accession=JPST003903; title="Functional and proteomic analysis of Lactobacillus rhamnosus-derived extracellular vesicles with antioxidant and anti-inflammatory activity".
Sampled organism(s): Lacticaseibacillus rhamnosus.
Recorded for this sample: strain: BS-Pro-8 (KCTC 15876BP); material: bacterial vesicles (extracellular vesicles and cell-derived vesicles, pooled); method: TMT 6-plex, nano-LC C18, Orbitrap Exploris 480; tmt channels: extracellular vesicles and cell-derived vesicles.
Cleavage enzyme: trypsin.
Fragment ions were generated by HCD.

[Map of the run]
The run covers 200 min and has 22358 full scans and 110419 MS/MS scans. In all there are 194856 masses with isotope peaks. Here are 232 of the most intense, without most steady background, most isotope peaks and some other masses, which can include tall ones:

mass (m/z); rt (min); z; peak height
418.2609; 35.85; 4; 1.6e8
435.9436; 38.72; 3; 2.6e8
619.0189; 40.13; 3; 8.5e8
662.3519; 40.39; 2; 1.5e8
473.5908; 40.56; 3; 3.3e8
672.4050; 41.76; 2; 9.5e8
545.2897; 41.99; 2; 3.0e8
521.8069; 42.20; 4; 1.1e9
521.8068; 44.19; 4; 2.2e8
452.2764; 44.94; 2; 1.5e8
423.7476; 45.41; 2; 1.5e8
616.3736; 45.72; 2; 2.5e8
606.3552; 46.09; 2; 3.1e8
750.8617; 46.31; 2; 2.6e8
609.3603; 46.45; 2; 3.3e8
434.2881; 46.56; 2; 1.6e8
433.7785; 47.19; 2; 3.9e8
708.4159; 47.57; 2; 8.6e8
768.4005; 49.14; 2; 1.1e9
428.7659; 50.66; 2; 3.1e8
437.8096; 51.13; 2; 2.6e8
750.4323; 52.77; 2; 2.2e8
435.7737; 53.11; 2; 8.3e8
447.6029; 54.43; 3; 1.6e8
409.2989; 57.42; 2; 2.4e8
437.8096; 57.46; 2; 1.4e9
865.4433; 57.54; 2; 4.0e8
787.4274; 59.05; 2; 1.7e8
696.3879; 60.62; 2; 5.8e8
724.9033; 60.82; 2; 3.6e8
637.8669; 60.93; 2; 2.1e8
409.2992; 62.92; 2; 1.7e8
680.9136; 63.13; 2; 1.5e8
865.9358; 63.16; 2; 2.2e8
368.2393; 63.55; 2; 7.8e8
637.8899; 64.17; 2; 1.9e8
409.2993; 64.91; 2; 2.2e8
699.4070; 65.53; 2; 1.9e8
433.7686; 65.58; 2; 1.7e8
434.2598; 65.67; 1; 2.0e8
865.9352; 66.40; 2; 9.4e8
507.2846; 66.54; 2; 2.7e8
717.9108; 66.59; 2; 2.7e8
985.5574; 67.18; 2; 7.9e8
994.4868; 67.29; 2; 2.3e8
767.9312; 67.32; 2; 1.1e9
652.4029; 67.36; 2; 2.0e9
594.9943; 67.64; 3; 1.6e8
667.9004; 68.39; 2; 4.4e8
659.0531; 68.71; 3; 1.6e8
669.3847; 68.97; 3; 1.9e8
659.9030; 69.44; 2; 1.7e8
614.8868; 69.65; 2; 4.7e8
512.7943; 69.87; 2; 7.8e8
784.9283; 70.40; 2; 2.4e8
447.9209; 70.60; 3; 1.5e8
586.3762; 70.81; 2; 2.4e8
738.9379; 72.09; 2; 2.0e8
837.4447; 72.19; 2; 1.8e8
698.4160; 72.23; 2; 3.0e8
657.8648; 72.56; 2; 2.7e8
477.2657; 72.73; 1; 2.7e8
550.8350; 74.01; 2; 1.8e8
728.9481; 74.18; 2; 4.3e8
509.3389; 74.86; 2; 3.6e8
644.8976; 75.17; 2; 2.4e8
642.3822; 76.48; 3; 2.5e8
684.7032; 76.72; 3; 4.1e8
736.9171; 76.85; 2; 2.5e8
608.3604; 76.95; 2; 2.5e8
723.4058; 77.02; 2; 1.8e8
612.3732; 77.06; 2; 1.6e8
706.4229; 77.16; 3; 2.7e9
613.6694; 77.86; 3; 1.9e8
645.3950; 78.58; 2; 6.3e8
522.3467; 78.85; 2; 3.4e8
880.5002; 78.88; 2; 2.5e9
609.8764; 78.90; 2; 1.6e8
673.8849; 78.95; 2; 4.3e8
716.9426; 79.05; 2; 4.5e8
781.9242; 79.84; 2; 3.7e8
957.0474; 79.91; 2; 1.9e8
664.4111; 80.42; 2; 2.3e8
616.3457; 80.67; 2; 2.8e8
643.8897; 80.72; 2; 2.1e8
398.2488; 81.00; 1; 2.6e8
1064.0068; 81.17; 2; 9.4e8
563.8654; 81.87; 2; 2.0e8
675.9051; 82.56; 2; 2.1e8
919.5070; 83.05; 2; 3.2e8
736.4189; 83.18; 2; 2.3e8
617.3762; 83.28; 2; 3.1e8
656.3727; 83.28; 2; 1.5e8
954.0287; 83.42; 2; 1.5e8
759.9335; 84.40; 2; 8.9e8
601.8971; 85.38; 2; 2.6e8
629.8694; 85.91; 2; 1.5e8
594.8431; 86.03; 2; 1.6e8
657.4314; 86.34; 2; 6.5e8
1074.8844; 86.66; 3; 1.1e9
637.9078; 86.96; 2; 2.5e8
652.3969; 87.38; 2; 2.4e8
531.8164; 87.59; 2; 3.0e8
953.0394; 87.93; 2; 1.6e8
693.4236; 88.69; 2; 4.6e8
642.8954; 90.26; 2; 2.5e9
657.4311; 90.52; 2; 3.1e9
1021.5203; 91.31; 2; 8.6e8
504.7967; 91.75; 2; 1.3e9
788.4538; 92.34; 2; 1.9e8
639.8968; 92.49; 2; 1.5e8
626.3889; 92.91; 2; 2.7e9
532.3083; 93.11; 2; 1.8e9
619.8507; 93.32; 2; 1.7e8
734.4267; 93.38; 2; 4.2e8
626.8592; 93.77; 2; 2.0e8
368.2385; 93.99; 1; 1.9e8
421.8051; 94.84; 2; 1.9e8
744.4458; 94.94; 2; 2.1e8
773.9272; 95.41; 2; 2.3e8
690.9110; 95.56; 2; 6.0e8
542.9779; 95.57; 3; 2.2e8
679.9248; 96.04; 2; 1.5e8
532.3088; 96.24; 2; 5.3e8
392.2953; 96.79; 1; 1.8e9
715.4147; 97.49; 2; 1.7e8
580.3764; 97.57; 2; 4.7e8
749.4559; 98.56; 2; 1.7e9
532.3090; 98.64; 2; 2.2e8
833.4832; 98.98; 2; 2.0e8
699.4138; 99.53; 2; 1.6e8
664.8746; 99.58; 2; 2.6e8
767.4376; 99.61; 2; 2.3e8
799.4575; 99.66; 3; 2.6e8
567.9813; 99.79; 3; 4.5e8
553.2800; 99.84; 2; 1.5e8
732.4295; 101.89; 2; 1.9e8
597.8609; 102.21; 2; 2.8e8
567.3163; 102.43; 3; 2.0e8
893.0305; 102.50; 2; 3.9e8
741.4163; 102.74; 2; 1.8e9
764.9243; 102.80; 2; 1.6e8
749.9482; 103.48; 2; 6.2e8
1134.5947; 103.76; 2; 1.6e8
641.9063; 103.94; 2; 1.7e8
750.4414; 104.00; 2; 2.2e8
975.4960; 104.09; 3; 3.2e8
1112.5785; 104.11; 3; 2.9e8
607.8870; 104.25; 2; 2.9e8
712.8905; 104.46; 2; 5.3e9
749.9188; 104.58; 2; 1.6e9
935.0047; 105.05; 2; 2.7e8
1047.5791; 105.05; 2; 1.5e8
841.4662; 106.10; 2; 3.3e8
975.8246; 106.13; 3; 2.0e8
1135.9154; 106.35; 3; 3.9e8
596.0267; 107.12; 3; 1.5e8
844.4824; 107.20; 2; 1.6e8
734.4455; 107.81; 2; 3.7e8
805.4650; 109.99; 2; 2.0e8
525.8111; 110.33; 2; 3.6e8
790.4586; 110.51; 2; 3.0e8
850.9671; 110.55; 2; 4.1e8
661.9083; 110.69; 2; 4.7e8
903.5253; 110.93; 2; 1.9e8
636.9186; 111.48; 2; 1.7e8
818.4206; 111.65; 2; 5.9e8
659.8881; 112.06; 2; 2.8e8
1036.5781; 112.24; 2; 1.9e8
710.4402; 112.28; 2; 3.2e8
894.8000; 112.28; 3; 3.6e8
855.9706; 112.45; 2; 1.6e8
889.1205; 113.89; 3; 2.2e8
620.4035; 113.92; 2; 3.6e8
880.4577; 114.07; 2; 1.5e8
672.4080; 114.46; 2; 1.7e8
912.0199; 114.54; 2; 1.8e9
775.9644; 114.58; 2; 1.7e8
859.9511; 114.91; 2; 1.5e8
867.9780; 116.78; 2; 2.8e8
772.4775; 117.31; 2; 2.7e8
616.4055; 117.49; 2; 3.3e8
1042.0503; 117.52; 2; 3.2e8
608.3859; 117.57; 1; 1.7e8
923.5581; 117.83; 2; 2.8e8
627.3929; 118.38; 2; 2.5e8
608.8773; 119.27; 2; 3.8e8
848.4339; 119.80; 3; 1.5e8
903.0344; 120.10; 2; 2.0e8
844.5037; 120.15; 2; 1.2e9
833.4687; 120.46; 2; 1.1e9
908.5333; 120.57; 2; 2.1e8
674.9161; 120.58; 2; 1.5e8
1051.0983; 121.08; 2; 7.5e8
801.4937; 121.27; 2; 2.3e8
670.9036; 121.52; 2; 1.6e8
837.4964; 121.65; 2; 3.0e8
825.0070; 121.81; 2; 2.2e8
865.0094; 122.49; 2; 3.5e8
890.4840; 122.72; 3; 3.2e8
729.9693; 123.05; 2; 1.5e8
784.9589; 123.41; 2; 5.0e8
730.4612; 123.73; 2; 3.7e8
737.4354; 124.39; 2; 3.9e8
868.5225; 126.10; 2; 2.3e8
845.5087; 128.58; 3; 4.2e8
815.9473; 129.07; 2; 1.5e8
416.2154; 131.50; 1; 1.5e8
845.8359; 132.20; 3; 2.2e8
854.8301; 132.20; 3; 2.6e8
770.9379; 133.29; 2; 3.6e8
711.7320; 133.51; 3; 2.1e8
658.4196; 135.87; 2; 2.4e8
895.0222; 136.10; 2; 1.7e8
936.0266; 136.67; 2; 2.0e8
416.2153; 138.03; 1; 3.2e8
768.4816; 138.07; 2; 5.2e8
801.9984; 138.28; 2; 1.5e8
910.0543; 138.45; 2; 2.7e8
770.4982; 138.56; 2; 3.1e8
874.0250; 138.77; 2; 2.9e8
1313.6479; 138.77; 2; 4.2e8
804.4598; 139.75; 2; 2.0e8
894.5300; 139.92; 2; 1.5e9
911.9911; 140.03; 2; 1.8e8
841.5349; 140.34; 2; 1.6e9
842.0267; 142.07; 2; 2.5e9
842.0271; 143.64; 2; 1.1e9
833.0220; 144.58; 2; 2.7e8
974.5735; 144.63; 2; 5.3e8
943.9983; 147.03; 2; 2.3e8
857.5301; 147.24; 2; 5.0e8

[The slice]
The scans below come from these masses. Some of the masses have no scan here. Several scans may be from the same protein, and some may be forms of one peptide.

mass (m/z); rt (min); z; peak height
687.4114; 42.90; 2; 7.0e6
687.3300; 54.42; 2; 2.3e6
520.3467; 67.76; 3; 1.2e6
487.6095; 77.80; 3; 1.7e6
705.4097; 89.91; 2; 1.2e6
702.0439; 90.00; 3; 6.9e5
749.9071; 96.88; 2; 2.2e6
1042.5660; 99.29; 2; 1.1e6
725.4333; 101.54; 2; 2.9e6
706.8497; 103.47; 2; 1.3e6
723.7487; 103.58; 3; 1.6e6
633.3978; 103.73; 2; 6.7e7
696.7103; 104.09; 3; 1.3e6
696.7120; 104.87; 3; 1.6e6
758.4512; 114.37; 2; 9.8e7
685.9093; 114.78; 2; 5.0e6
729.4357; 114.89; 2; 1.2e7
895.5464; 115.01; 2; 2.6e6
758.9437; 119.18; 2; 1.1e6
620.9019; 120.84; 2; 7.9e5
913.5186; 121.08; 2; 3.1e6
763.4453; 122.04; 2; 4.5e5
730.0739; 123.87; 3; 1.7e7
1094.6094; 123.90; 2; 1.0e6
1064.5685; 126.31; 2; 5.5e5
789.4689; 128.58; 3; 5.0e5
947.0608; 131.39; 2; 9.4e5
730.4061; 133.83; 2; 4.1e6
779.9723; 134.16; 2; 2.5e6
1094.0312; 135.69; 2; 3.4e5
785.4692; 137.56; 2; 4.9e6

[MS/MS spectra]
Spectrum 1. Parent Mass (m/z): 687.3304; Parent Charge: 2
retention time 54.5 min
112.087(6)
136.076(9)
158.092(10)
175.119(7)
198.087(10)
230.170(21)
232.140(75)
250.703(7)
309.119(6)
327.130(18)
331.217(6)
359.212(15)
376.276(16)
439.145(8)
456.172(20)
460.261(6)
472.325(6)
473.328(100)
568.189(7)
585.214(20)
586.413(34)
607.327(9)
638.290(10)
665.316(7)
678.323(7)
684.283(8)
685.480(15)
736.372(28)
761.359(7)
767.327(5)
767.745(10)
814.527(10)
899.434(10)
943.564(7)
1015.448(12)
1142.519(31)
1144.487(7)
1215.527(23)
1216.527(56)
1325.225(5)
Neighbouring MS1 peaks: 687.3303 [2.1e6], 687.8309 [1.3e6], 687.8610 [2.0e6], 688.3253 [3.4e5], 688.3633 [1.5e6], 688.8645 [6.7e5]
Annotated peaks: 175.119 = y1, 232.140 = y2, 638.290 = y5, 767.327 = y6, 1015.448 = y8, 359.212 = b1, 460.261 = b2, 607.327 = b3, 736.372 = b4, 899.434 = b5, 1142.519 = b7, 158.092 = y1-NH3, 331.217 = a1, 678.323 = precursor-H2O(2+), 112.087 = immonium R-NH3, 136.076 = immonium Y, 230.170 = tag ion
Proposed peptides:
- (tmt)-ETFEYQDGR	99%
Protein: Ribonuclease J (rnj, A0A853J2T1)

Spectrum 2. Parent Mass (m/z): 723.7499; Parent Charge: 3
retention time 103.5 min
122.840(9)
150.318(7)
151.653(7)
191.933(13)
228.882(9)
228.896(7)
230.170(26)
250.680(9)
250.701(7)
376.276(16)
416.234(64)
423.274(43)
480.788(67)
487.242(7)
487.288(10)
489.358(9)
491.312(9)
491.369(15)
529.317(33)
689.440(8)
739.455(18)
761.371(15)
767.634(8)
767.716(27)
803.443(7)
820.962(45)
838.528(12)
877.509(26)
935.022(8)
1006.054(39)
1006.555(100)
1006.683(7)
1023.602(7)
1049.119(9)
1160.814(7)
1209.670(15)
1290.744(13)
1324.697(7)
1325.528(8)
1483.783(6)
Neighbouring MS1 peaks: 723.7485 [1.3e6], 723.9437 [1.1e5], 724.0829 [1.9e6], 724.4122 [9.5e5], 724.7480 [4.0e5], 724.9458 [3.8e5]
Annotated peaks: 376.276 = y1, 489.358 = y2, 689.440 = y4, 423.274 = y5(2+), 480.788 = y6(2+), 820.962 = y13(2+), 877.509 = y14(2+), 935.022 = y15(2+), 416.234 = b2, 529.317 = b3, 739.455 = b5, 838.528 = b6, 1023.602 = b8, 1209.670 = b10, 1324.697 = b11, 230.170 = tag ion
Proposed peptides:
- (tmt)-ADIPLVGQADDREALK(tmt)	99%
Protein: ATP-grasp domain-containing protein (CYJ91_03690, A0AAP8J309)

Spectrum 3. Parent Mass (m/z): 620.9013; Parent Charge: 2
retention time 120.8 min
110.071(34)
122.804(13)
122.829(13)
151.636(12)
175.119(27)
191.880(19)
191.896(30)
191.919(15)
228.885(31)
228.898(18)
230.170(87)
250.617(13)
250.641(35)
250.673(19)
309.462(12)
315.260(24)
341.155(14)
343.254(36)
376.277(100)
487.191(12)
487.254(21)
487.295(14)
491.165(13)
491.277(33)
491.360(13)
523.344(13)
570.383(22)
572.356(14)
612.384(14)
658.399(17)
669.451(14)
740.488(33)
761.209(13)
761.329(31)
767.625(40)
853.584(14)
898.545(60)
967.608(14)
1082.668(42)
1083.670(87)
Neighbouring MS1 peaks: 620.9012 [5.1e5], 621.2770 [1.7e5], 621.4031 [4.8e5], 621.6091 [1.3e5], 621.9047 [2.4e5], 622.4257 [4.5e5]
Annotated peaks: 175.119 = y1, 572.356 = y6, 898.545 = y9, 343.254 = b1, 570.383 = b3, 669.451 = b4, 740.488 = b5, 853.584 = b6, 967.608 = b8, 315.260 = a1, 612.384 = precursor-NH3(2+), 230.170 = tag ion
Proposed peptides:
- (tmt)-INLVALGGVR	99%
Protein: Ribonuclease J (rnj, A0A853J2T1)

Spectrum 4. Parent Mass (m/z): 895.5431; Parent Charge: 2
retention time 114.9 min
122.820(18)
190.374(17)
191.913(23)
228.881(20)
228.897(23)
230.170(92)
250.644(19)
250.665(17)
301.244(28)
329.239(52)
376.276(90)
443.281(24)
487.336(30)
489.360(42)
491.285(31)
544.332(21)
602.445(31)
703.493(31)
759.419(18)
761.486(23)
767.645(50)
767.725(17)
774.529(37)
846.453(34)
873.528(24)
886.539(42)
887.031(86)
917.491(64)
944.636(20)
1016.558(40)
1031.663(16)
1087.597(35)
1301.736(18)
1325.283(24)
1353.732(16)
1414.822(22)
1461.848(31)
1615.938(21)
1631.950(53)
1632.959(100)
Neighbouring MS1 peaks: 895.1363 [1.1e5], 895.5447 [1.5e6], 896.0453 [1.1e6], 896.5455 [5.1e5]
Annotated peaks: 376.276 = y1, 489.360 = y2, 602.445 = y3, 703.493 = y4, 774.529 = y5, 944.636 = y7, 1031.663 = y8, 1461.848 = y12, 329.239 = b1, 443.281 = b2, 544.332 = b3, 759.419 = b5, 846.453 = b6, 917.491 = b7, 1016.558 = b8, 1087.597 = b9, 1301.736 = b11, 1414.822 = b12, 301.244 = a1, 886.539 = precursor-H2O(2+), 887.031 = precursor-NH3(2+), 230.170 = tag ion
Proposed peptides:
- (tmt)-VNTTNSAVATLLK(tmt)	99%
Protein: Phage major capsid protein (E6L36_09140, A0AB74IDE1)

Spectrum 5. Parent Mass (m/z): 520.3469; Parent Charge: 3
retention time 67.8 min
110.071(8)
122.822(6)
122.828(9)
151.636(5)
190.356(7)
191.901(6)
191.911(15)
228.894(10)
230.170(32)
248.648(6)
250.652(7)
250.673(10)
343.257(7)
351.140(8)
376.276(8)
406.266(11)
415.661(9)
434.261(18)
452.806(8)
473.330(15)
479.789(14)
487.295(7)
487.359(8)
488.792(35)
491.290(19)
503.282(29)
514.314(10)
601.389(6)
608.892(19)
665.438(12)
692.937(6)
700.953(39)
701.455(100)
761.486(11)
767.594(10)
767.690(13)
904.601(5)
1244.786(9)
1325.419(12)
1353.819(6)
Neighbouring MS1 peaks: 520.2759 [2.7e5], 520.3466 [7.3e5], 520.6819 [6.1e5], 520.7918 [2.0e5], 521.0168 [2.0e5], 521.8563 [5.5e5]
Annotated peaks: 376.276 = y1, 904.601 = y4, 452.806 = y4(2+), 608.892 = y7(2+), 406.266 = y7(3+), 343.257 = b1, 230.170 = tag ion
Proposed peptides:
- (tmt)-LAQIGNK(tmt)K(tmt)	90%
Protein: Ribonuclease J (rnj, A0A853J2T1)

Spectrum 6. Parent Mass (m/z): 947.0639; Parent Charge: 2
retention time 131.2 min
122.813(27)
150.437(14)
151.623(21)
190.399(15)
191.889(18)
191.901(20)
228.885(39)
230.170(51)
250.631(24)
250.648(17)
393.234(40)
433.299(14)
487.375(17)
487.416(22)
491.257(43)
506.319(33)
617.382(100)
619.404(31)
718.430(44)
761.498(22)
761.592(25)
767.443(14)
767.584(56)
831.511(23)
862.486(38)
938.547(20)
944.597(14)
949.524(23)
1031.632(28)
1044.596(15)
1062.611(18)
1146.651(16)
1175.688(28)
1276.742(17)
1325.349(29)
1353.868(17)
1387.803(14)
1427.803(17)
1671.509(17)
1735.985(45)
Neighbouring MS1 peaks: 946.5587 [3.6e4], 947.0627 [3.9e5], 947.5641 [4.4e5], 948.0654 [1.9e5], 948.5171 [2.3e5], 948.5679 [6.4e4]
Annotated peaks: 433.299 = y2, 617.382 = y4, 718.430 = y5, 831.511 = y6, 944.597 = y7, 1031.632 = y8, 1146.651 = y9, 1387.803 = y11, 393.234 = b1, 506.319 = b2, 619.404 = b3, 862.486 = b5, 949.524 = b6, 1062.611 = b7, 1175.688 = b8, 1276.742 = b9, 1044.596 = b7-H2O, 938.547 = precursor-NH3(2+), 230.170 = tag ion
Proposed peptides:
- (tmt)-YLLQDSILTPSGK(tmt)	99%
Protein: Phage major capsid protein (E6L36_09140, A0AB74IDE1)

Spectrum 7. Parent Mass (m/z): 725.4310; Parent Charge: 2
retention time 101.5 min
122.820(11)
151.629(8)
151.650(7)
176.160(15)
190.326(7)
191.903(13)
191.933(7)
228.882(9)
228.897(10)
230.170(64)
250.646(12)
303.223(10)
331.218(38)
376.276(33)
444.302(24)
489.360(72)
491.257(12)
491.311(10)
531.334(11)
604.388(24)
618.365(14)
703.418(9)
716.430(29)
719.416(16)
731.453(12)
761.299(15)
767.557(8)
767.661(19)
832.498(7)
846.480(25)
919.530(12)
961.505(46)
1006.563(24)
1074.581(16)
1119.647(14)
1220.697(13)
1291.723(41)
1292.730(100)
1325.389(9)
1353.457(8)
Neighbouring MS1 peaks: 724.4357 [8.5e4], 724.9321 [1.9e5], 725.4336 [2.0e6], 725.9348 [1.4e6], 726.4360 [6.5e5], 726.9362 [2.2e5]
Annotated peaks: 376.276 = y1, 489.360 = y2, 604.388 = y3, 719.416 = y4, 832.498 = y5, 919.530 = y6, 1006.563 = y7, 1119.647 = y8, 331.218 = b1, 444.302 = b2, 531.334 = b3, 618.365 = b4, 731.453 = b5, 846.480 = b6, 961.505 = b7, 1074.581 = b8, 303.223 = a1, 716.430 = precursor-H2O(2+), 230.170 = tag ion
Proposed peptides:
- (tmt)-TISSIDDLK(tmt)	99%
Protein: Phage major capsid protein (E6L36_09140, A0AB74IDE1)

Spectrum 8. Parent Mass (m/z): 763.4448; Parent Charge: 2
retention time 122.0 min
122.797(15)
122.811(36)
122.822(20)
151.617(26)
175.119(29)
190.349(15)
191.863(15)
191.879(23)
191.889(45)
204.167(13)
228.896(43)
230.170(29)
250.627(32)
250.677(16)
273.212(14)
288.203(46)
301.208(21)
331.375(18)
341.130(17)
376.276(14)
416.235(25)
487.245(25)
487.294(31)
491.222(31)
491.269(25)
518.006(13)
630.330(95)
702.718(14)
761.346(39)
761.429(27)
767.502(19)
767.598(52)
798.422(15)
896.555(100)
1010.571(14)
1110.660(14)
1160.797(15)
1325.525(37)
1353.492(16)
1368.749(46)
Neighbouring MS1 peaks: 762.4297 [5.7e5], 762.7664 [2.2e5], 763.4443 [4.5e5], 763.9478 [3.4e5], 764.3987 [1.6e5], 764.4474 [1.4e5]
Annotated peaks: 175.119 = y1, 288.203 = y2, 896.555 = y8, 1110.660 = y10, 301.208 = b1, 416.235 = b2, 630.330 = b4, 798.422 = b6, 1010.571 = b8, 273.212 = a1, 230.170 = tag ion
Proposed peptides:
- (tmt)-ADVDPAVIVEIR	95%
Protein: ATP-grasp domain-containing protein (CYJ91_03690, A0AAP8J309)

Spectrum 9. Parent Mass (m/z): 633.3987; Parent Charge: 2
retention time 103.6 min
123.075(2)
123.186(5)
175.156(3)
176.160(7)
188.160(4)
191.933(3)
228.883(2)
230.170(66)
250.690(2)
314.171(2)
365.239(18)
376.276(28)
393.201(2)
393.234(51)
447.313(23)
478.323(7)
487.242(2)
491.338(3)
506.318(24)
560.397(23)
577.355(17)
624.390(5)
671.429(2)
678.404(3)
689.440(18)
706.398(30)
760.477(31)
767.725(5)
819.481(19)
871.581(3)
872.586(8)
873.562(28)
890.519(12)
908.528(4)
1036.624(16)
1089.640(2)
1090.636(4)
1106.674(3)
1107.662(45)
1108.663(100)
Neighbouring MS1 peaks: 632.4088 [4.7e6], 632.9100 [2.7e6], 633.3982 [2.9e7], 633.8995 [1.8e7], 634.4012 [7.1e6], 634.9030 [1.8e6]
Annotated peaks: 376.276 = y1, 447.313 = y2, 560.397 = y3, 689.440 = y4, 760.477 = y5, 873.562 = y6, 393.234 = b1, 506.318 = b2, 577.355 = b3, 706.398 = b4, 819.481 = b5, 890.519 = b6, 671.429 = y4-H2O, 365.239 = a1, 478.323 = a2, 678.404 = a4, 624.390 = precursor-H2O(2+), 314.171 = int(LAE), 230.170 = tag ion
Proposed peptides:
- (tmt)-YLAELAK(tmt)	99%
Protein: DUF488 family protein (BWR10_03350, A0A2A5L8J4)

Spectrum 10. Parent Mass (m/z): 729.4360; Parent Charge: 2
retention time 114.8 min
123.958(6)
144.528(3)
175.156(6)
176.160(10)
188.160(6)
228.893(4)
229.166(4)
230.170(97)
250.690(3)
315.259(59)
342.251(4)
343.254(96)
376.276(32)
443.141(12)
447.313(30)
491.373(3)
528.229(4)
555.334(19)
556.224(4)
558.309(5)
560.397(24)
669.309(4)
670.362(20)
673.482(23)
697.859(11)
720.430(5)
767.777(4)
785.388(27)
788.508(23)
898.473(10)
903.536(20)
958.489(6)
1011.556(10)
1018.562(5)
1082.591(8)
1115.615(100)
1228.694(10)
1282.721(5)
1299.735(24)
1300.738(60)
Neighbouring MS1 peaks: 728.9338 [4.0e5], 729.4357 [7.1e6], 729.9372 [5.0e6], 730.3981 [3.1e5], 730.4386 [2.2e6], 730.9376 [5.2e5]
Annotated peaks: 376.276 = y1, 447.313 = y2, 560.397 = y3, 673.482 = y4, 788.508 = y5, 903.536 = y6, 1018.562 = y7, 1115.615 = y8, 558.309 = y8(2+), 343.254 = b1, 555.334 = b3, 670.362 = b4, 785.388 = b5, 898.473 = b6, 1011.556 = b7, 1082.591 = b8, 315.259 = a1, 720.430 = precursor-H2O(2+), 443.141 = int(PDDD), 556.224 = int(PDDDI), 669.309 = int(PDDDIL), 230.170 = tag ion
Proposed peptides:
- (tmt)-LPDDDILAK(tmt)	99%
Protein: Ribonuclease J (rnj, A0A853J2T1)

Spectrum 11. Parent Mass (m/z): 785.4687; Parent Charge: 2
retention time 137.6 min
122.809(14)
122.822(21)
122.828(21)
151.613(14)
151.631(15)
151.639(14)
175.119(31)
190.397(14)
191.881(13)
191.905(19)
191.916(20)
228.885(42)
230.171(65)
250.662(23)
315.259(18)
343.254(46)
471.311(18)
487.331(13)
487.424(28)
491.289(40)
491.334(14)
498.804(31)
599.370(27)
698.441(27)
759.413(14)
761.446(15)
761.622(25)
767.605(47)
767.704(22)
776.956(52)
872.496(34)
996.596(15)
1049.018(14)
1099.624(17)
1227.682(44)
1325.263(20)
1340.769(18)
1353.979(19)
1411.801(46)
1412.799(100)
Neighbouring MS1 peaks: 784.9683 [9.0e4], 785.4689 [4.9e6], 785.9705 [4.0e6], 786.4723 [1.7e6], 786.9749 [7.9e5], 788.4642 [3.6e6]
Annotated peaks: 175.119 = y1, 759.413 = y8, 872.496 = y9, 1099.624 = y11, 1227.682 = y12, 343.254 = b1, 471.311 = b2, 599.370 = b3, 698.441 = b4, 996.596 = b7, 315.259 = a1, 776.956 = precursor-NH3(2+), 230.171 = tag ion
Proposed peptides:
- (tmt)-IQQVINAAASLGR	99%
Protein: Ribonuclease J (rnj, A0A853J2T1)

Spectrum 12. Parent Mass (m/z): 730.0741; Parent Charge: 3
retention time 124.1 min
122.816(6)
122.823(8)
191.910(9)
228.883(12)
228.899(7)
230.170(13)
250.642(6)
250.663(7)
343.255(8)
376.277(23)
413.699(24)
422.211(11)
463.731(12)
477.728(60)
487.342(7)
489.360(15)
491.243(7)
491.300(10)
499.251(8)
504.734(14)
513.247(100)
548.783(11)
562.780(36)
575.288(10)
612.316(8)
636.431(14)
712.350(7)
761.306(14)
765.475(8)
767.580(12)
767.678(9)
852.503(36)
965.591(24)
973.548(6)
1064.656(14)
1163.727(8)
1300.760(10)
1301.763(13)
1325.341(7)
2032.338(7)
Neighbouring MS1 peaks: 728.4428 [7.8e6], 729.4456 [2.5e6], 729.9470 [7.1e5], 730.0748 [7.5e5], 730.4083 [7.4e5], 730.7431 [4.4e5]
Annotated peaks: 376.277 = y1, 489.360 = y2, 636.431 = y3, 765.475 = y4, 852.503 = y5, 965.591 = y6, 1064.656 = y7, 1163.727 = y8, 575.288 = b3, 712.350 = b4, 413.699 = b5(2+), 477.728 = b6(2+), 513.247 = b7(2+), 562.780 = b8(2+), 612.316 = b9(2+), 504.734 = b7-NH3(2+), 230.170 = tag ion
Proposed peptides:
- (tmt)-DETHNQAVVLSEFLK(tmt)	99%
Protein: DUF488 family protein (BWR10_03350, A0A2A5L8J4)

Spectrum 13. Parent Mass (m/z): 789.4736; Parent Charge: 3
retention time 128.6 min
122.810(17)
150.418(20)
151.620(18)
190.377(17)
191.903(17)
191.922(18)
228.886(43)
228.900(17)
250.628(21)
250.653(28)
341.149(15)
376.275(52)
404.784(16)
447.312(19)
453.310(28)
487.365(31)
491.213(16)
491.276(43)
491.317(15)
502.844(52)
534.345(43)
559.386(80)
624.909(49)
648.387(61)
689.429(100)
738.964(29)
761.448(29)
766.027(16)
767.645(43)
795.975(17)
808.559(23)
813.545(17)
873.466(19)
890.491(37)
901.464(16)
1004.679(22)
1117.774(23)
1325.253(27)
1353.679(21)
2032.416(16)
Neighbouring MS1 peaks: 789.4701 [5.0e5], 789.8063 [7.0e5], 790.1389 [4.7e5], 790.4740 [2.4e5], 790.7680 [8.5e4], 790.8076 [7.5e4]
Annotated peaks: 376.275 = y1, 447.312 = y2, 534.345 = y3, 648.387 = y4, 890.491 = y6, 808.559 = b5, 404.784 = b5(2+), 453.310 = b6(2+), 1004.679 = b7, 502.844 = b7(2+), 1117.774 = b8, 559.386 = b8(2+), 624.909 = b9(2+), 689.429 = b10(2+), 738.964 = b11(2+), 795.975 = b12(2+), 873.466 = y6-NH3
Proposed peptides:
- (tmt)-RPVILPVIMEVNQNSAK(tmt)	99%
Protein: Ribonuclease J (rnj, A0A853J2T1)

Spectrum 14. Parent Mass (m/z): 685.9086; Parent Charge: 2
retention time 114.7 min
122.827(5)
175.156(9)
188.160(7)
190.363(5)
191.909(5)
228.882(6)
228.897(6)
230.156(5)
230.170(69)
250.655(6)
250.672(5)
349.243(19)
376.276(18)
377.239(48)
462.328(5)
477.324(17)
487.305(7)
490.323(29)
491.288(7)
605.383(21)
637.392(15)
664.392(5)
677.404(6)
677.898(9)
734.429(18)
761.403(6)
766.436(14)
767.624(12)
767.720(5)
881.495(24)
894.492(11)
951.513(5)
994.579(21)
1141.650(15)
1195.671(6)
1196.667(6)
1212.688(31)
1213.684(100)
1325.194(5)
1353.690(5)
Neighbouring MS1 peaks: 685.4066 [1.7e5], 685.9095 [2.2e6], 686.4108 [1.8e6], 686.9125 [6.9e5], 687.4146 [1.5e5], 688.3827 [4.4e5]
Annotated peaks: 376.276 = y1, 477.324 = y2, 605.383 = y3, 734.429 = y4, 881.495 = y5, 994.579 = y6, 377.239 = b1, 490.323 = b2, 637.392 = b3, 766.436 = b4, 894.492 = b5, 349.243 = a1, 462.328 = a2, 230.170 = tag ion
Proposed peptides:
- (tmt)-FLFEQTK(tmt)	99%
Protein: Ribonuclease J (rnj, A0A853J2T1)

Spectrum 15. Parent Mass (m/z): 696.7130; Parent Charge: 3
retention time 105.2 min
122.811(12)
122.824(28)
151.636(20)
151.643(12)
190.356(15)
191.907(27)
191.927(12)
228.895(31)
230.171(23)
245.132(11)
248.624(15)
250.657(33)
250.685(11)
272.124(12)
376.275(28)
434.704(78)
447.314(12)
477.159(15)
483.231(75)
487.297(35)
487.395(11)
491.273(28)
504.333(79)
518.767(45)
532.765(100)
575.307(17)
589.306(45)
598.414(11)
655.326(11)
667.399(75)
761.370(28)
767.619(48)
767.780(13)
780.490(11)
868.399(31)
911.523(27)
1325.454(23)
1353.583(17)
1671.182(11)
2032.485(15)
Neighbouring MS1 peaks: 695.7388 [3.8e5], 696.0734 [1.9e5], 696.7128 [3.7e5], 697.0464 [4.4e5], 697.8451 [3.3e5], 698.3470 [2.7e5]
Annotated peaks: 376.275 = y1, 447.314 = y2, 504.333 = y3, 667.399 = y4, 780.490 = y5, 911.523 = y6, 868.399 = b5, 434.704 = b5(2+), 483.231 = b6(2+), 532.765 = b7(2+), 589.306 = b8(2+), 245.132 = int(IM), 230.171 = tag ion
Proposed peptides:
- (tmt)-EHEQDPVIMLYGAK(tmt)	99%
Protein: DUF488 family protein (BWR10_03350, A0A2A5L8J4)

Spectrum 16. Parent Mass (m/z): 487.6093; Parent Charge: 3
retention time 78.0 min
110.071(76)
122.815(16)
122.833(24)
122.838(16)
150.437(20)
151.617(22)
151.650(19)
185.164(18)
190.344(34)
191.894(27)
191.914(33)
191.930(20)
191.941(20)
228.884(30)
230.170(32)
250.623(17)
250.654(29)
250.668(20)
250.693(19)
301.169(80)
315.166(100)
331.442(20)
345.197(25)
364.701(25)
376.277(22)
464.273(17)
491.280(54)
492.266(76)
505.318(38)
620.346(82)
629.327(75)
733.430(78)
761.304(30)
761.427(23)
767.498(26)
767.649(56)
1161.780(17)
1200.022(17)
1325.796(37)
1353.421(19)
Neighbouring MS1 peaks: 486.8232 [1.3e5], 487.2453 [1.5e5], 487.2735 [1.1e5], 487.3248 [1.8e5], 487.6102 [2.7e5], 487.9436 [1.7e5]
Annotated peaks: 376.277 = y1, 505.318 = y2, 620.346 = y3, 733.430 = y4, 345.197 = b1, 492.266 = b2, 629.327 = b3, 315.166 = b3(2+), 364.701 = b4(2+), 464.273 = a2, 110.071 = immonium H, 230.170 = tag ion
Proposed peptides:
- (tmt)-DFHVIDEK(tmt)	99%
Protein: Ribonuclease J (rnj, A0A853J2T1)

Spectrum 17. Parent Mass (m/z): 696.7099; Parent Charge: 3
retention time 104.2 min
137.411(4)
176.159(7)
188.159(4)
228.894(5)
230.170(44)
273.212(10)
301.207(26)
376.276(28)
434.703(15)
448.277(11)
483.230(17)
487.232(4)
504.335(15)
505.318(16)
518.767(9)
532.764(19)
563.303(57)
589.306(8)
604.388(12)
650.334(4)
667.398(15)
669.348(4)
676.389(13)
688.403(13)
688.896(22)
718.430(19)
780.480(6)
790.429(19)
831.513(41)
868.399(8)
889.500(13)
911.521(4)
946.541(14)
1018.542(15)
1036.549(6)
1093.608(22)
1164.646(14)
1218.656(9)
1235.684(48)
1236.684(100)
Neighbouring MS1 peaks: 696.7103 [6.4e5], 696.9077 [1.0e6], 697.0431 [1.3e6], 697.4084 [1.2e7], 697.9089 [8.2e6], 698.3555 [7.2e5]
Same precursor as scan 15. Recurring here: that scan's b6(2+), b7(2+), b8(2+), y1, y3, y4, y5 and y6.
Annotated peaks: 376.276 = y1, 504.335 = y3, 667.398 = y4, 780.480 = y5, 911.521 = y6, 868.399 = b5, 434.703 = b5(2+), 483.230 = b6(2+), 532.764 = b7(2+), 589.306 = b8(2+), 230.170 = tag ion
Proposed peptides:
- (tmt)-EHEQDPVIMLYGAK(tmt)	99%
Protein: DUF488 family protein (BWR10_03350, A0A2A5L8J4)
Probably co-isolated: (tmt)-AFDLNVEK(tmt) (2+), giving 448.277 = b2, 505.318 = y2, 563.303 = b3, 604.388 = y3, 676.389 = b4, 718.430 = y4, 790.429 = b5, 831.513 = y5, 889.500 = b6, 946.541 = y6, 1018.542 = b7, 1093.608 = y7

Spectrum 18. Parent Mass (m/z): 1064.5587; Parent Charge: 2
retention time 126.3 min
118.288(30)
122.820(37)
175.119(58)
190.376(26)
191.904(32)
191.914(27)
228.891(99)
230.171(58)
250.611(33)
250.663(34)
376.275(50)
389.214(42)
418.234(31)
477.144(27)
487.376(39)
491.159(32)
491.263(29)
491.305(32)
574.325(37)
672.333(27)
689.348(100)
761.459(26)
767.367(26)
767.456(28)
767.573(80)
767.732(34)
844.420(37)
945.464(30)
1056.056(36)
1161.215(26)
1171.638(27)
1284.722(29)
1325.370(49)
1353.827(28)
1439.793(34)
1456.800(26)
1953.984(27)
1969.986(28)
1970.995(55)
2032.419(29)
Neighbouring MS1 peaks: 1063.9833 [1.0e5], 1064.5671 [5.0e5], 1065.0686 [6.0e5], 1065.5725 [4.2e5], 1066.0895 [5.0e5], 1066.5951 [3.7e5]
Annotated peaks: 175.119 = y1, 389.214 = y3, 672.333 = y6, 844.420 = y8, 1439.793 = y13, 418.234 = b2, 574.325 = b4, 689.348 = b5, 945.464 = b7, 1171.638 = b9, 1284.722 = b10, 1456.800 = b12, 1056.056 = precursor-NH3(2+), 230.171 = tag ion
Proposed peptides:
- (tmt)-GMGVDQQLLLATPADVDR	90%
Protein: ATP-grasp domain-containing protein (CYJ91_03690, A0AAP8J309)

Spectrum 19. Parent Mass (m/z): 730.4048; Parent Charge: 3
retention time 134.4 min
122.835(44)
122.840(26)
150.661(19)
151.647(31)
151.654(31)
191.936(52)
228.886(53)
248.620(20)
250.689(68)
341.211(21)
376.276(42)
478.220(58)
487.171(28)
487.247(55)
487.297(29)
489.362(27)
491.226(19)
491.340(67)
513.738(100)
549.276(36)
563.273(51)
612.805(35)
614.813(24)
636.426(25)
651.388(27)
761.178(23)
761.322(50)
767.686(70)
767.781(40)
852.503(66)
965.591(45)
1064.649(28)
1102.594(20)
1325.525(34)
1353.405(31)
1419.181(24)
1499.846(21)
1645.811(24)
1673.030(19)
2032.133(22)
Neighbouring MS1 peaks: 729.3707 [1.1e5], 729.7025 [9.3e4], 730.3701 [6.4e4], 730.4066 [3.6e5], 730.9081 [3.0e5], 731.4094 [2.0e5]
Compared with scan 12, the neutral mass is about 0.99 Da heavier. Recurring here: that scan's y1, y2, y3, y5, y6 and y7. Shifted by that mass, divided by the ion's charge: that scan's b6(2+) to 478.220, b7(2+) to 513.738, b8(2+) to 563.273, b9(2+) to 612.805.
Annotated peaks: 376.276 = y1, 489.362 = y2, 636.426 = y3, 852.503 = y5, 965.591 = y6, 1064.649 = y7, 478.220 = b6(2+), 513.738 = b7(2+), 563.273 = b8(2+), 612.805 = b9(2+)
Proposed peptides:
- (tmt)-DETHN(deam)QAVVLSEFLK(tmt)	75%
- (tmt)-DETHNQ(deam)AVVLSEFLK(tmt)	15%
Protein: DUF488 family protein (BWR10_03350, A0A2A5L8J4)

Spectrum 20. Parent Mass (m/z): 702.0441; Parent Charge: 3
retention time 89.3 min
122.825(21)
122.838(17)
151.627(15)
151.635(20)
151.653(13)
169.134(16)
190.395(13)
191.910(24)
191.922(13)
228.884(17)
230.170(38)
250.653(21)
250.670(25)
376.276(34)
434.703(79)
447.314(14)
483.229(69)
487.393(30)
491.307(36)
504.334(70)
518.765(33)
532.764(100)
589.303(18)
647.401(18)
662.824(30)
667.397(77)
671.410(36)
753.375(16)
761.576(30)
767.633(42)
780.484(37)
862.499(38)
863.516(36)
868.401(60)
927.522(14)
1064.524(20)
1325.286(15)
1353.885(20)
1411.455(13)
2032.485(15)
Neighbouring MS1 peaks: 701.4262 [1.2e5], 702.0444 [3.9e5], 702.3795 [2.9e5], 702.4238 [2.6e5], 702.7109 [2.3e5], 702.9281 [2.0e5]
Against scan 15, this peptide measures about 15.99 Da heavier. Recurring here: scan 15's b6(2+), b7(2+), b8(2+), y1, y2, y3, y4 and y5. Shifted by that mass: scan 15's y6 to 927.522.
Annotated peaks: 376.276 = y1, 447.314 = y2, 504.334 = y3, 667.397 = y4, 780.484 = y5, 927.522 = y6, 753.375 = b4, 868.401 = b5, 434.703 = b5(2+), 483.229 = b6(2+), 1064.524 = b7, 532.764 = b7(2+), 589.303 = b8(2+), 662.824 = b9(2+), 863.516 = y6-CH4SO, 230.170 = tag ion
Proposed peptides:
- (tmt)-EHEQDPVIM(ox)LYGAK(tmt)	99%
Protein: DUF488 family protein (BWR10_03350, A0A2A5L8J4)

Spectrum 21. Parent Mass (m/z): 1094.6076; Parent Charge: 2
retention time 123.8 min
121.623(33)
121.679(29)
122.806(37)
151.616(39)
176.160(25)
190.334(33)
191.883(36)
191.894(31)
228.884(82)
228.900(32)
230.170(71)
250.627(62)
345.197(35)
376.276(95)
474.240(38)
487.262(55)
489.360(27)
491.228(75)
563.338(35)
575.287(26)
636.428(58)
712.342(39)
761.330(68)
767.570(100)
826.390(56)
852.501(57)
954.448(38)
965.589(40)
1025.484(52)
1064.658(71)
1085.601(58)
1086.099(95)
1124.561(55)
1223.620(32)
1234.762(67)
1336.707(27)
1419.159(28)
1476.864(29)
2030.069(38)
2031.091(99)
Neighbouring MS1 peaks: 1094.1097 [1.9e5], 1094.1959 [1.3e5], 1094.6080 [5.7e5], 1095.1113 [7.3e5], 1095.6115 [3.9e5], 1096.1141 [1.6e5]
Same neutral mass as scan 12, at another charge and at about the same time. The peaks in common include that scan's b3, b4, y1, y2, y3, y5, y6 and y7.
Annotated peaks: 376.276 = y1, 489.360 = y2, 636.428 = y3, 852.501 = y5, 965.589 = y6, 1064.658 = y7, 1234.762 = y9, 1476.864 = y11, 345.197 = b1, 474.240 = b2, 575.287 = b3, 712.342 = b4, 826.390 = b5, 954.448 = b6, 1025.484 = b7, 1124.561 = b8, 1223.620 = b9, 1336.707 = b10, 1085.601 = precursor-H2O(2+), 1086.099 = precursor-NH3(2+), 230.170 = tag ion
Proposed peptides:
- (tmt)-DETHNQAVVLSEFLK(tmt)	99%
Protein: DUF488 family protein (BWR10_03350, A0A2A5L8J4)

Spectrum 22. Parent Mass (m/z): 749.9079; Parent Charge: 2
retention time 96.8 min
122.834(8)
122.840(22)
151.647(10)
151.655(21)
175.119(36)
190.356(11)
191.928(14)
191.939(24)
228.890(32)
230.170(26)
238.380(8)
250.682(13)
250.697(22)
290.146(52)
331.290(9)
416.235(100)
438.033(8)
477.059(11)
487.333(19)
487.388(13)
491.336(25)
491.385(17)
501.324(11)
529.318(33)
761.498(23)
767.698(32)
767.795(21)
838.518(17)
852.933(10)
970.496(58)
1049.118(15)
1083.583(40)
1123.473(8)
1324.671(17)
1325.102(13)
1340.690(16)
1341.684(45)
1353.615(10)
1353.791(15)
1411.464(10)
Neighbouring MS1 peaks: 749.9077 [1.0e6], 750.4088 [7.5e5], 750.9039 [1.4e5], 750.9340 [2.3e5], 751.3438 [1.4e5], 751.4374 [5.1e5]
Against scan 2, this peptide measures about 670.43 Da lighter. Shared peaks include that scan's b2, b3 and b6.
Annotated peaks: 175.119 = y1, 290.146 = y2, 970.496 = y9, 1083.583 = y10, 416.235 = b2, 529.318 = b3, 838.518 = b6, 501.324 = a3, 230.170 = tag ion
Proposed peptides:
- (tmt)-ADIPLVGQADDR	70%
- another sequence or form	30%
Protein: ATP-grasp domain-containing protein (CYJ91_03690, A0AAP8J309), if the peptide is right

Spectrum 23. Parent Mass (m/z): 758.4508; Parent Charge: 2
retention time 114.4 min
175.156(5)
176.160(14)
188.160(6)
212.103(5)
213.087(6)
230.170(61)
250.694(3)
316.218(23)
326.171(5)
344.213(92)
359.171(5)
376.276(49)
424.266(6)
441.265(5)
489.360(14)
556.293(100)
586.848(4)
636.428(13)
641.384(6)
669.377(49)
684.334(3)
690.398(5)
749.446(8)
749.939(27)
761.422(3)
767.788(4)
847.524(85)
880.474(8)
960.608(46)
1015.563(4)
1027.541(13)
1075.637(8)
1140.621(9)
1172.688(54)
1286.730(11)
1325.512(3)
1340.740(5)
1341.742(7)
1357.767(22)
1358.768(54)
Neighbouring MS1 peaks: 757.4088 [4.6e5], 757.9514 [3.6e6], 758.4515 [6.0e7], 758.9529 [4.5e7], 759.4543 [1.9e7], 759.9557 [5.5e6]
Annotated peaks: 376.276 = y1, 489.360 = y2, 636.428 = y3, 847.524 = y5, 424.266 = y5(2+), 960.608 = y6, 1075.637 = y7, 1172.688 = y8, 586.848 = y8(2+), 344.213 = b1, 441.265 = b2, 556.293 = b3, 669.377 = b4, 880.474 = b6, 1027.541 = b7, 1140.621 = b8, 316.218 = a1, 641.384 = a4, 749.446 = precursor-H2O(2+), 749.939 = precursor-NH3(2+), 212.103 = int(PN), 213.087 = int(PD), 326.171 = int(PDL), 359.171 = int(PNF), 684.334 = int(PDLPNF), 230.170 = tag ion
Proposed peptides:
- (tmt)-NPDLPNFIK(tmt)	99%
Protein: DUF488 family protein (BWR10_03350, A0A2A5L8J4)

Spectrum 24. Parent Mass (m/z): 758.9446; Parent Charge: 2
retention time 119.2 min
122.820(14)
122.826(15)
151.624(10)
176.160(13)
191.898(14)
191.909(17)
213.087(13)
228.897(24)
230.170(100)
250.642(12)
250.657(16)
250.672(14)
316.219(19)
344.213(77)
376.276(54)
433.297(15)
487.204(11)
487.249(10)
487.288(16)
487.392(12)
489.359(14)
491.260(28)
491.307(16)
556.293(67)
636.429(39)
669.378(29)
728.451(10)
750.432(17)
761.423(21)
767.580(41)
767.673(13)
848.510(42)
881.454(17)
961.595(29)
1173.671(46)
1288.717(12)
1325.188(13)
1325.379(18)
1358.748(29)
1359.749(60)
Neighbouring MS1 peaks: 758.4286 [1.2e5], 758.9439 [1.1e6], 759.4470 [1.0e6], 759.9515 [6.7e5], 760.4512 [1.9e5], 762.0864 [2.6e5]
Relative to scan 23, this peptide measures about 0.99 Da heavier. Shared peaks include scan 23's b1, b3, b4, y1, y2 and y3. Moved by the same mass: scan 23's b6 to 881.454, y5 to 848.510, y6 to 961.595, y8 to 1173.671.
Annotated peaks: 376.276 = y1, 489.359 = y2, 636.429 = y3, 848.510 = y5, 961.595 = y6, 1173.671 = y8, 344.213 = b1, 556.293 = b3, 669.378 = b4, 881.454 = b6, 316.219 = a1, 750.432 = precursor-NH3(2+), 213.087 = int(PD), 230.170 = tag ion
Proposed peptides:
- (tmt)-NPDLPN(deam)FIK(tmt)	99%
Protein: DUF488 family protein (BWR10_03350, A0A2A5L8J4)

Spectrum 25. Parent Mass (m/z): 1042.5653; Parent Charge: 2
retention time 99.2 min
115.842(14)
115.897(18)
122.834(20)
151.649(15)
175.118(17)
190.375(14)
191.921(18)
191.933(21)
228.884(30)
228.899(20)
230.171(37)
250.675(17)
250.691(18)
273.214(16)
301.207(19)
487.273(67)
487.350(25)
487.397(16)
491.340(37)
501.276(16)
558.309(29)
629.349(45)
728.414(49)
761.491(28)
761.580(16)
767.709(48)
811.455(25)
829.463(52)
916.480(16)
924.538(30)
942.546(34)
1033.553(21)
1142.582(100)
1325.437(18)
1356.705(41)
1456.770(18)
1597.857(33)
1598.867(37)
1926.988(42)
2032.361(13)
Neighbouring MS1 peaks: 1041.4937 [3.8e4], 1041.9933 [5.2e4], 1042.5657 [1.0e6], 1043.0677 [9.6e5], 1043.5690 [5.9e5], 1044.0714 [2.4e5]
Annotated peaks: 175.118 = y1, 501.276 = y4, 916.480 = y8, 1142.582 = y10, 1356.705 = y12, 1597.857 = y15, 301.207 = b1, 487.273 = b3, 558.309 = b4, 629.349 = b5, 728.414 = b6, 829.463 = b7, 942.546 = b8, 811.455 = b7-H2O, 924.538 = b8-H2O, 273.214 = a1, 1033.553 = precursor-H2O(2+), 230.171 = tag ion, 1598.867 = y15+i
Proposed peptides:
- (tmt)-AADAAVTIPETISNTPQR	99%
Protein: Phage major capsid protein (E6L36_09140, A0AB74IDE1)

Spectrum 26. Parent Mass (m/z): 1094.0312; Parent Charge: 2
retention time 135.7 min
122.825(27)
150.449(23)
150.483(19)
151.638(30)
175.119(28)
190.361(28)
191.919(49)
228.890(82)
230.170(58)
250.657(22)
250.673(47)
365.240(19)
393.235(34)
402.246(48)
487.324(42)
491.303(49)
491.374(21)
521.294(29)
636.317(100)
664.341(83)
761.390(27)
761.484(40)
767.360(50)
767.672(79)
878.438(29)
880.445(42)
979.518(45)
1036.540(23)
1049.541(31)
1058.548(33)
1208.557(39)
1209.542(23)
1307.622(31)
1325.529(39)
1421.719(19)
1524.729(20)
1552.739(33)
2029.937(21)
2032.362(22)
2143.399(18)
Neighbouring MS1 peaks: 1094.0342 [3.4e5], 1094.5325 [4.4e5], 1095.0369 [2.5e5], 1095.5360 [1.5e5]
Annotated peaks: 175.119 = y1, 402.246 = y3, 664.341 = y5, 878.438 = y7, 1208.557 = y11, 1307.622 = y12, 393.235 = b1, 521.294 = b2, 636.317 = b3, 767.360 = b4, 880.445 = b5, 979.518 = b6, 1036.540 = b7, 365.240 = a1, 230.170 = tag ion
Proposed peptides:
- (tmt)-YQDMLVGTGDVDFDNLR	99%
Protein: N-acetyltransferase (E6L36_09390, A0A7X2J554)

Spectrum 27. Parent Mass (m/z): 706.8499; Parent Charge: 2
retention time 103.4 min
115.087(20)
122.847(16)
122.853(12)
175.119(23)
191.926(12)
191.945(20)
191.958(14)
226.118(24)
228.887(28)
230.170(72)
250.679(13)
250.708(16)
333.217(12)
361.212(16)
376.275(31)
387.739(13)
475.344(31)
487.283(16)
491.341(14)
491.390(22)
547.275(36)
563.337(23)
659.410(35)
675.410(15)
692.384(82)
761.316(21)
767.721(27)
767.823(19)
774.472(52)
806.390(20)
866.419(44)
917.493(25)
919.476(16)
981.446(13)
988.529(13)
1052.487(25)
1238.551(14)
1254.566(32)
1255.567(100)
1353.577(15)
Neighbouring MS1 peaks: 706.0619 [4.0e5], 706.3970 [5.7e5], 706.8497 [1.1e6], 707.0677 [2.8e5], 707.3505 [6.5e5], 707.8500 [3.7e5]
Annotated peaks: 175.119 = y1, 866.419 = y8, 981.446 = y9, 1052.487 = y10, 361.212 = b1, 547.275 = b3, 806.390 = b6, 919.476 = b7, 333.217 = a1, 230.170 = tag ion
Proposed peptides:
- (tmt)-MADTASLMGMR	95%
Protein: ATP-grasp domain-containing protein (CYJ91_03690, A0AAP8J309)

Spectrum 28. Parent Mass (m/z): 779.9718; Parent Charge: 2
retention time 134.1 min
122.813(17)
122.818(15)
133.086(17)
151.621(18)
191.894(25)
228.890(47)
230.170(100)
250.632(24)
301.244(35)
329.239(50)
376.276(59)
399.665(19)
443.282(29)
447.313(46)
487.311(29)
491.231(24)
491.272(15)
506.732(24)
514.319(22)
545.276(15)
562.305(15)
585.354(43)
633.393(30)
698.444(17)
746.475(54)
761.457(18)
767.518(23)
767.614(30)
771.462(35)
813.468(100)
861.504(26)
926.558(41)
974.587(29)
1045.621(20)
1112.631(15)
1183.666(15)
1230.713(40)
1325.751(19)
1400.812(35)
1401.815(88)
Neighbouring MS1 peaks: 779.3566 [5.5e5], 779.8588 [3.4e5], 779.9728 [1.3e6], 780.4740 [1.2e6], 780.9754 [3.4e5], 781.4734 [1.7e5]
Annotated peaks: 376.276 = y1, 447.313 = y2, 633.393 = y3, 746.475 = y4, 861.504 = y5, 974.587 = y6, 1045.621 = y7, 1230.713 = y9, 329.239 = b1, 443.282 = b2, 514.319 = b3, 585.354 = b4, 698.444 = b5, 813.468 = b6, 926.558 = b7, 1112.631 = b8, 1183.666 = b9, 301.244 = a1, 771.462 = precursor-NH3(2+), 230.170 = tag ion
Proposed peptides:
- (tmt)-VNAALDLWAK(tmt)	99%
Protein: DUF488 family protein (BWR10_03350, A0A2A5L8J4)

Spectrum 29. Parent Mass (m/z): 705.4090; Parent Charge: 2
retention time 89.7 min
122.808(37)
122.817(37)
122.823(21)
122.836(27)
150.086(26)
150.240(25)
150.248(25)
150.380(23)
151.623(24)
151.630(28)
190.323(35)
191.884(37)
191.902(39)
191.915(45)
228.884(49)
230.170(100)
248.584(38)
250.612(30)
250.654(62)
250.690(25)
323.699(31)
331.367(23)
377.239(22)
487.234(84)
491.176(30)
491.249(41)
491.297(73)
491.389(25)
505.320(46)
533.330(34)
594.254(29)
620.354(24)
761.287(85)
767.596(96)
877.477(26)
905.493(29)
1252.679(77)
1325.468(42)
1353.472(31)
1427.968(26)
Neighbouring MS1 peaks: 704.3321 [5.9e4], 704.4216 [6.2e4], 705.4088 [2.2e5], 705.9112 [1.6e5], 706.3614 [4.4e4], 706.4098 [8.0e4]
Annotated peaks: 505.320 = y2, 877.477 = y6, 377.239 = b1, 533.330 = b3, 620.354 = b4, 905.493 = b7, 230.170 = tag ion
Proposed peptides:
- (tmt)-FGVSVADEK(tmt)	90%
Protein: Phage major capsid protein (E6L36_09140, A0AB74IDE1)

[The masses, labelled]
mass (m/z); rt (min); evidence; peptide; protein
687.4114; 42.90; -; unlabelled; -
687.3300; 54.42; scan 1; (tmt)-ETFEYQDGR; rnj
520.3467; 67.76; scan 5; (tmt)-LAQIGNK(tmt)K(tmt); rnj
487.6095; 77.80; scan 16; (tmt)-DFHVIDEK(tmt); rnj
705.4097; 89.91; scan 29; (tmt)-FGVSVADEK(tmt); Phage major capsid protein (A0AB74IDE1)
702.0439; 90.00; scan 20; (tmt)-EHEQDPVIM(ox)LYGAK(tmt); DUF488 family protein (A0A2A5L8J4)
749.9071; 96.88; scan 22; (tmt)-ADIPLVGQADDR (uncertain); ATP-grasp domain-containing protein (A0AAP8J309), if the peptide is right
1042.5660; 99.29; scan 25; (tmt)-AADAAVTIPETISNTPQR; Phage major capsid protein (A0AB74IDE1)
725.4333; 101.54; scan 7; (tmt)-TISSIDDLK(tmt); Phage major capsid protein (A0AB74IDE1)
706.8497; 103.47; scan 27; (tmt)-MADTASLMGMR; ATP-grasp domain-containing protein (A0AAP8J309)
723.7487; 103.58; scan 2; (tmt)-ADIPLVGQADDREALK(tmt); ATP-grasp domain-containing protein (A0AAP8J309)
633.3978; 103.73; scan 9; (tmt)-YLAELAK(tmt); DUF488 family protein (A0A2A5L8J4)
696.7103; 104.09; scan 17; (tmt)-EHEQDPVIMLYGAK(tmt); DUF488 family protein (A0A2A5L8J4)
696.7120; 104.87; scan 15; (tmt)-EHEQDPVIMLYGAK(tmt); DUF488 family protein (A0A2A5L8J4)
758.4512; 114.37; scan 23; (tmt)-NPDLPNFIK(tmt); DUF488 family protein (A0A2A5L8J4)
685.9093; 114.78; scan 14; (tmt)-FLFEQTK(tmt); rnj
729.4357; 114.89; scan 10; (tmt)-LPDDDILAK(tmt); rnj
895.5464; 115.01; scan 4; (tmt)-VNTTNSAVATLLK(tmt); Phage major capsid protein (A0AB74IDE1)
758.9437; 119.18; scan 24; (tmt)-NPDLPN(deam)FIK(tmt); DUF488 family protein (A0A2A5L8J4)
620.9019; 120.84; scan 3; (tmt)-INLVALGGVR; rnj
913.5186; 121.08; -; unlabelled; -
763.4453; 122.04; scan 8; (tmt)-ADVDPAVIVEIR; ATP-grasp domain-containing protein (A0AAP8J309)
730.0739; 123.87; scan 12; (tmt)-DETHNQAVVLSEFLK(tmt); DUF488 family protein (A0A2A5L8J4)
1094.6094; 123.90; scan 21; (tmt)-DETHNQAVVLSEFLK(tmt); DUF488 family protein (A0A2A5L8J4)
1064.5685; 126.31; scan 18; (tmt)-GMGVDQQLLLATPADVDR; ATP-grasp domain-containing protein (A0AAP8J309)
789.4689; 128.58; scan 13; (tmt)-RPVILPVIMEVNQNSAK(tmt); rnj
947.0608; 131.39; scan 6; (tmt)-YLLQDSILTPSGK(tmt); Phage major capsid protein (A0AB74IDE1)
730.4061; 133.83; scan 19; (tmt)-DETHN(deam)QAVVLSEFLK(tmt) (site uncertain); DUF488 family protein (A0A2A5L8J4)
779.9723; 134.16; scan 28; (tmt)-VNAALDLWAK(tmt); DUF488 family protein (A0A2A5L8J4)
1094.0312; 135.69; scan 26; (tmt)-YQDMLVGTGDVDFDNLR; N-acetyltransferase (A0A7X2J554)
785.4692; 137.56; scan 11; (tmt)-IQQVINAAASLGR; rnj

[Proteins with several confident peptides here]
- Scans 1, 3, 5, 10, 11, 13, 14 and 16: 8 peptides of Ribonuclease J (rnj, A0A853J2T1). These scans cover residues 4-13, 114-121, 178-185, 214-222, 235-247, 271-279, 534-540 and 542-558 of its 560 residues.
- Scans 2, 8, 18 and 27: 4 peptides of ATP-grasp domain-containing protein (CYJ91_03690, A0AAP8J309). These scans cover residues 23-33, 49-64, 152-169 and 224-235 of its 369 residues. Scan 22 may belong here too.
- Scans 4, 6, 7, 25 and 29: 5 peptides of Phage major capsid protein (E6L36_09140, A0AB74IDE1). These scans cover residues 139-156, 248-260, 266-274, 309-321 and 381-389 of its 400 residues.
- Scans 9, 12, 15, 17, 19, 20, 21, 23, 24 and 28: 5 peptides of DUF488 family protein (BWR10_03350, A0A2A5L8J4). These scans cover residues 32-41, 67-82 and 86-114 of its 116 residues.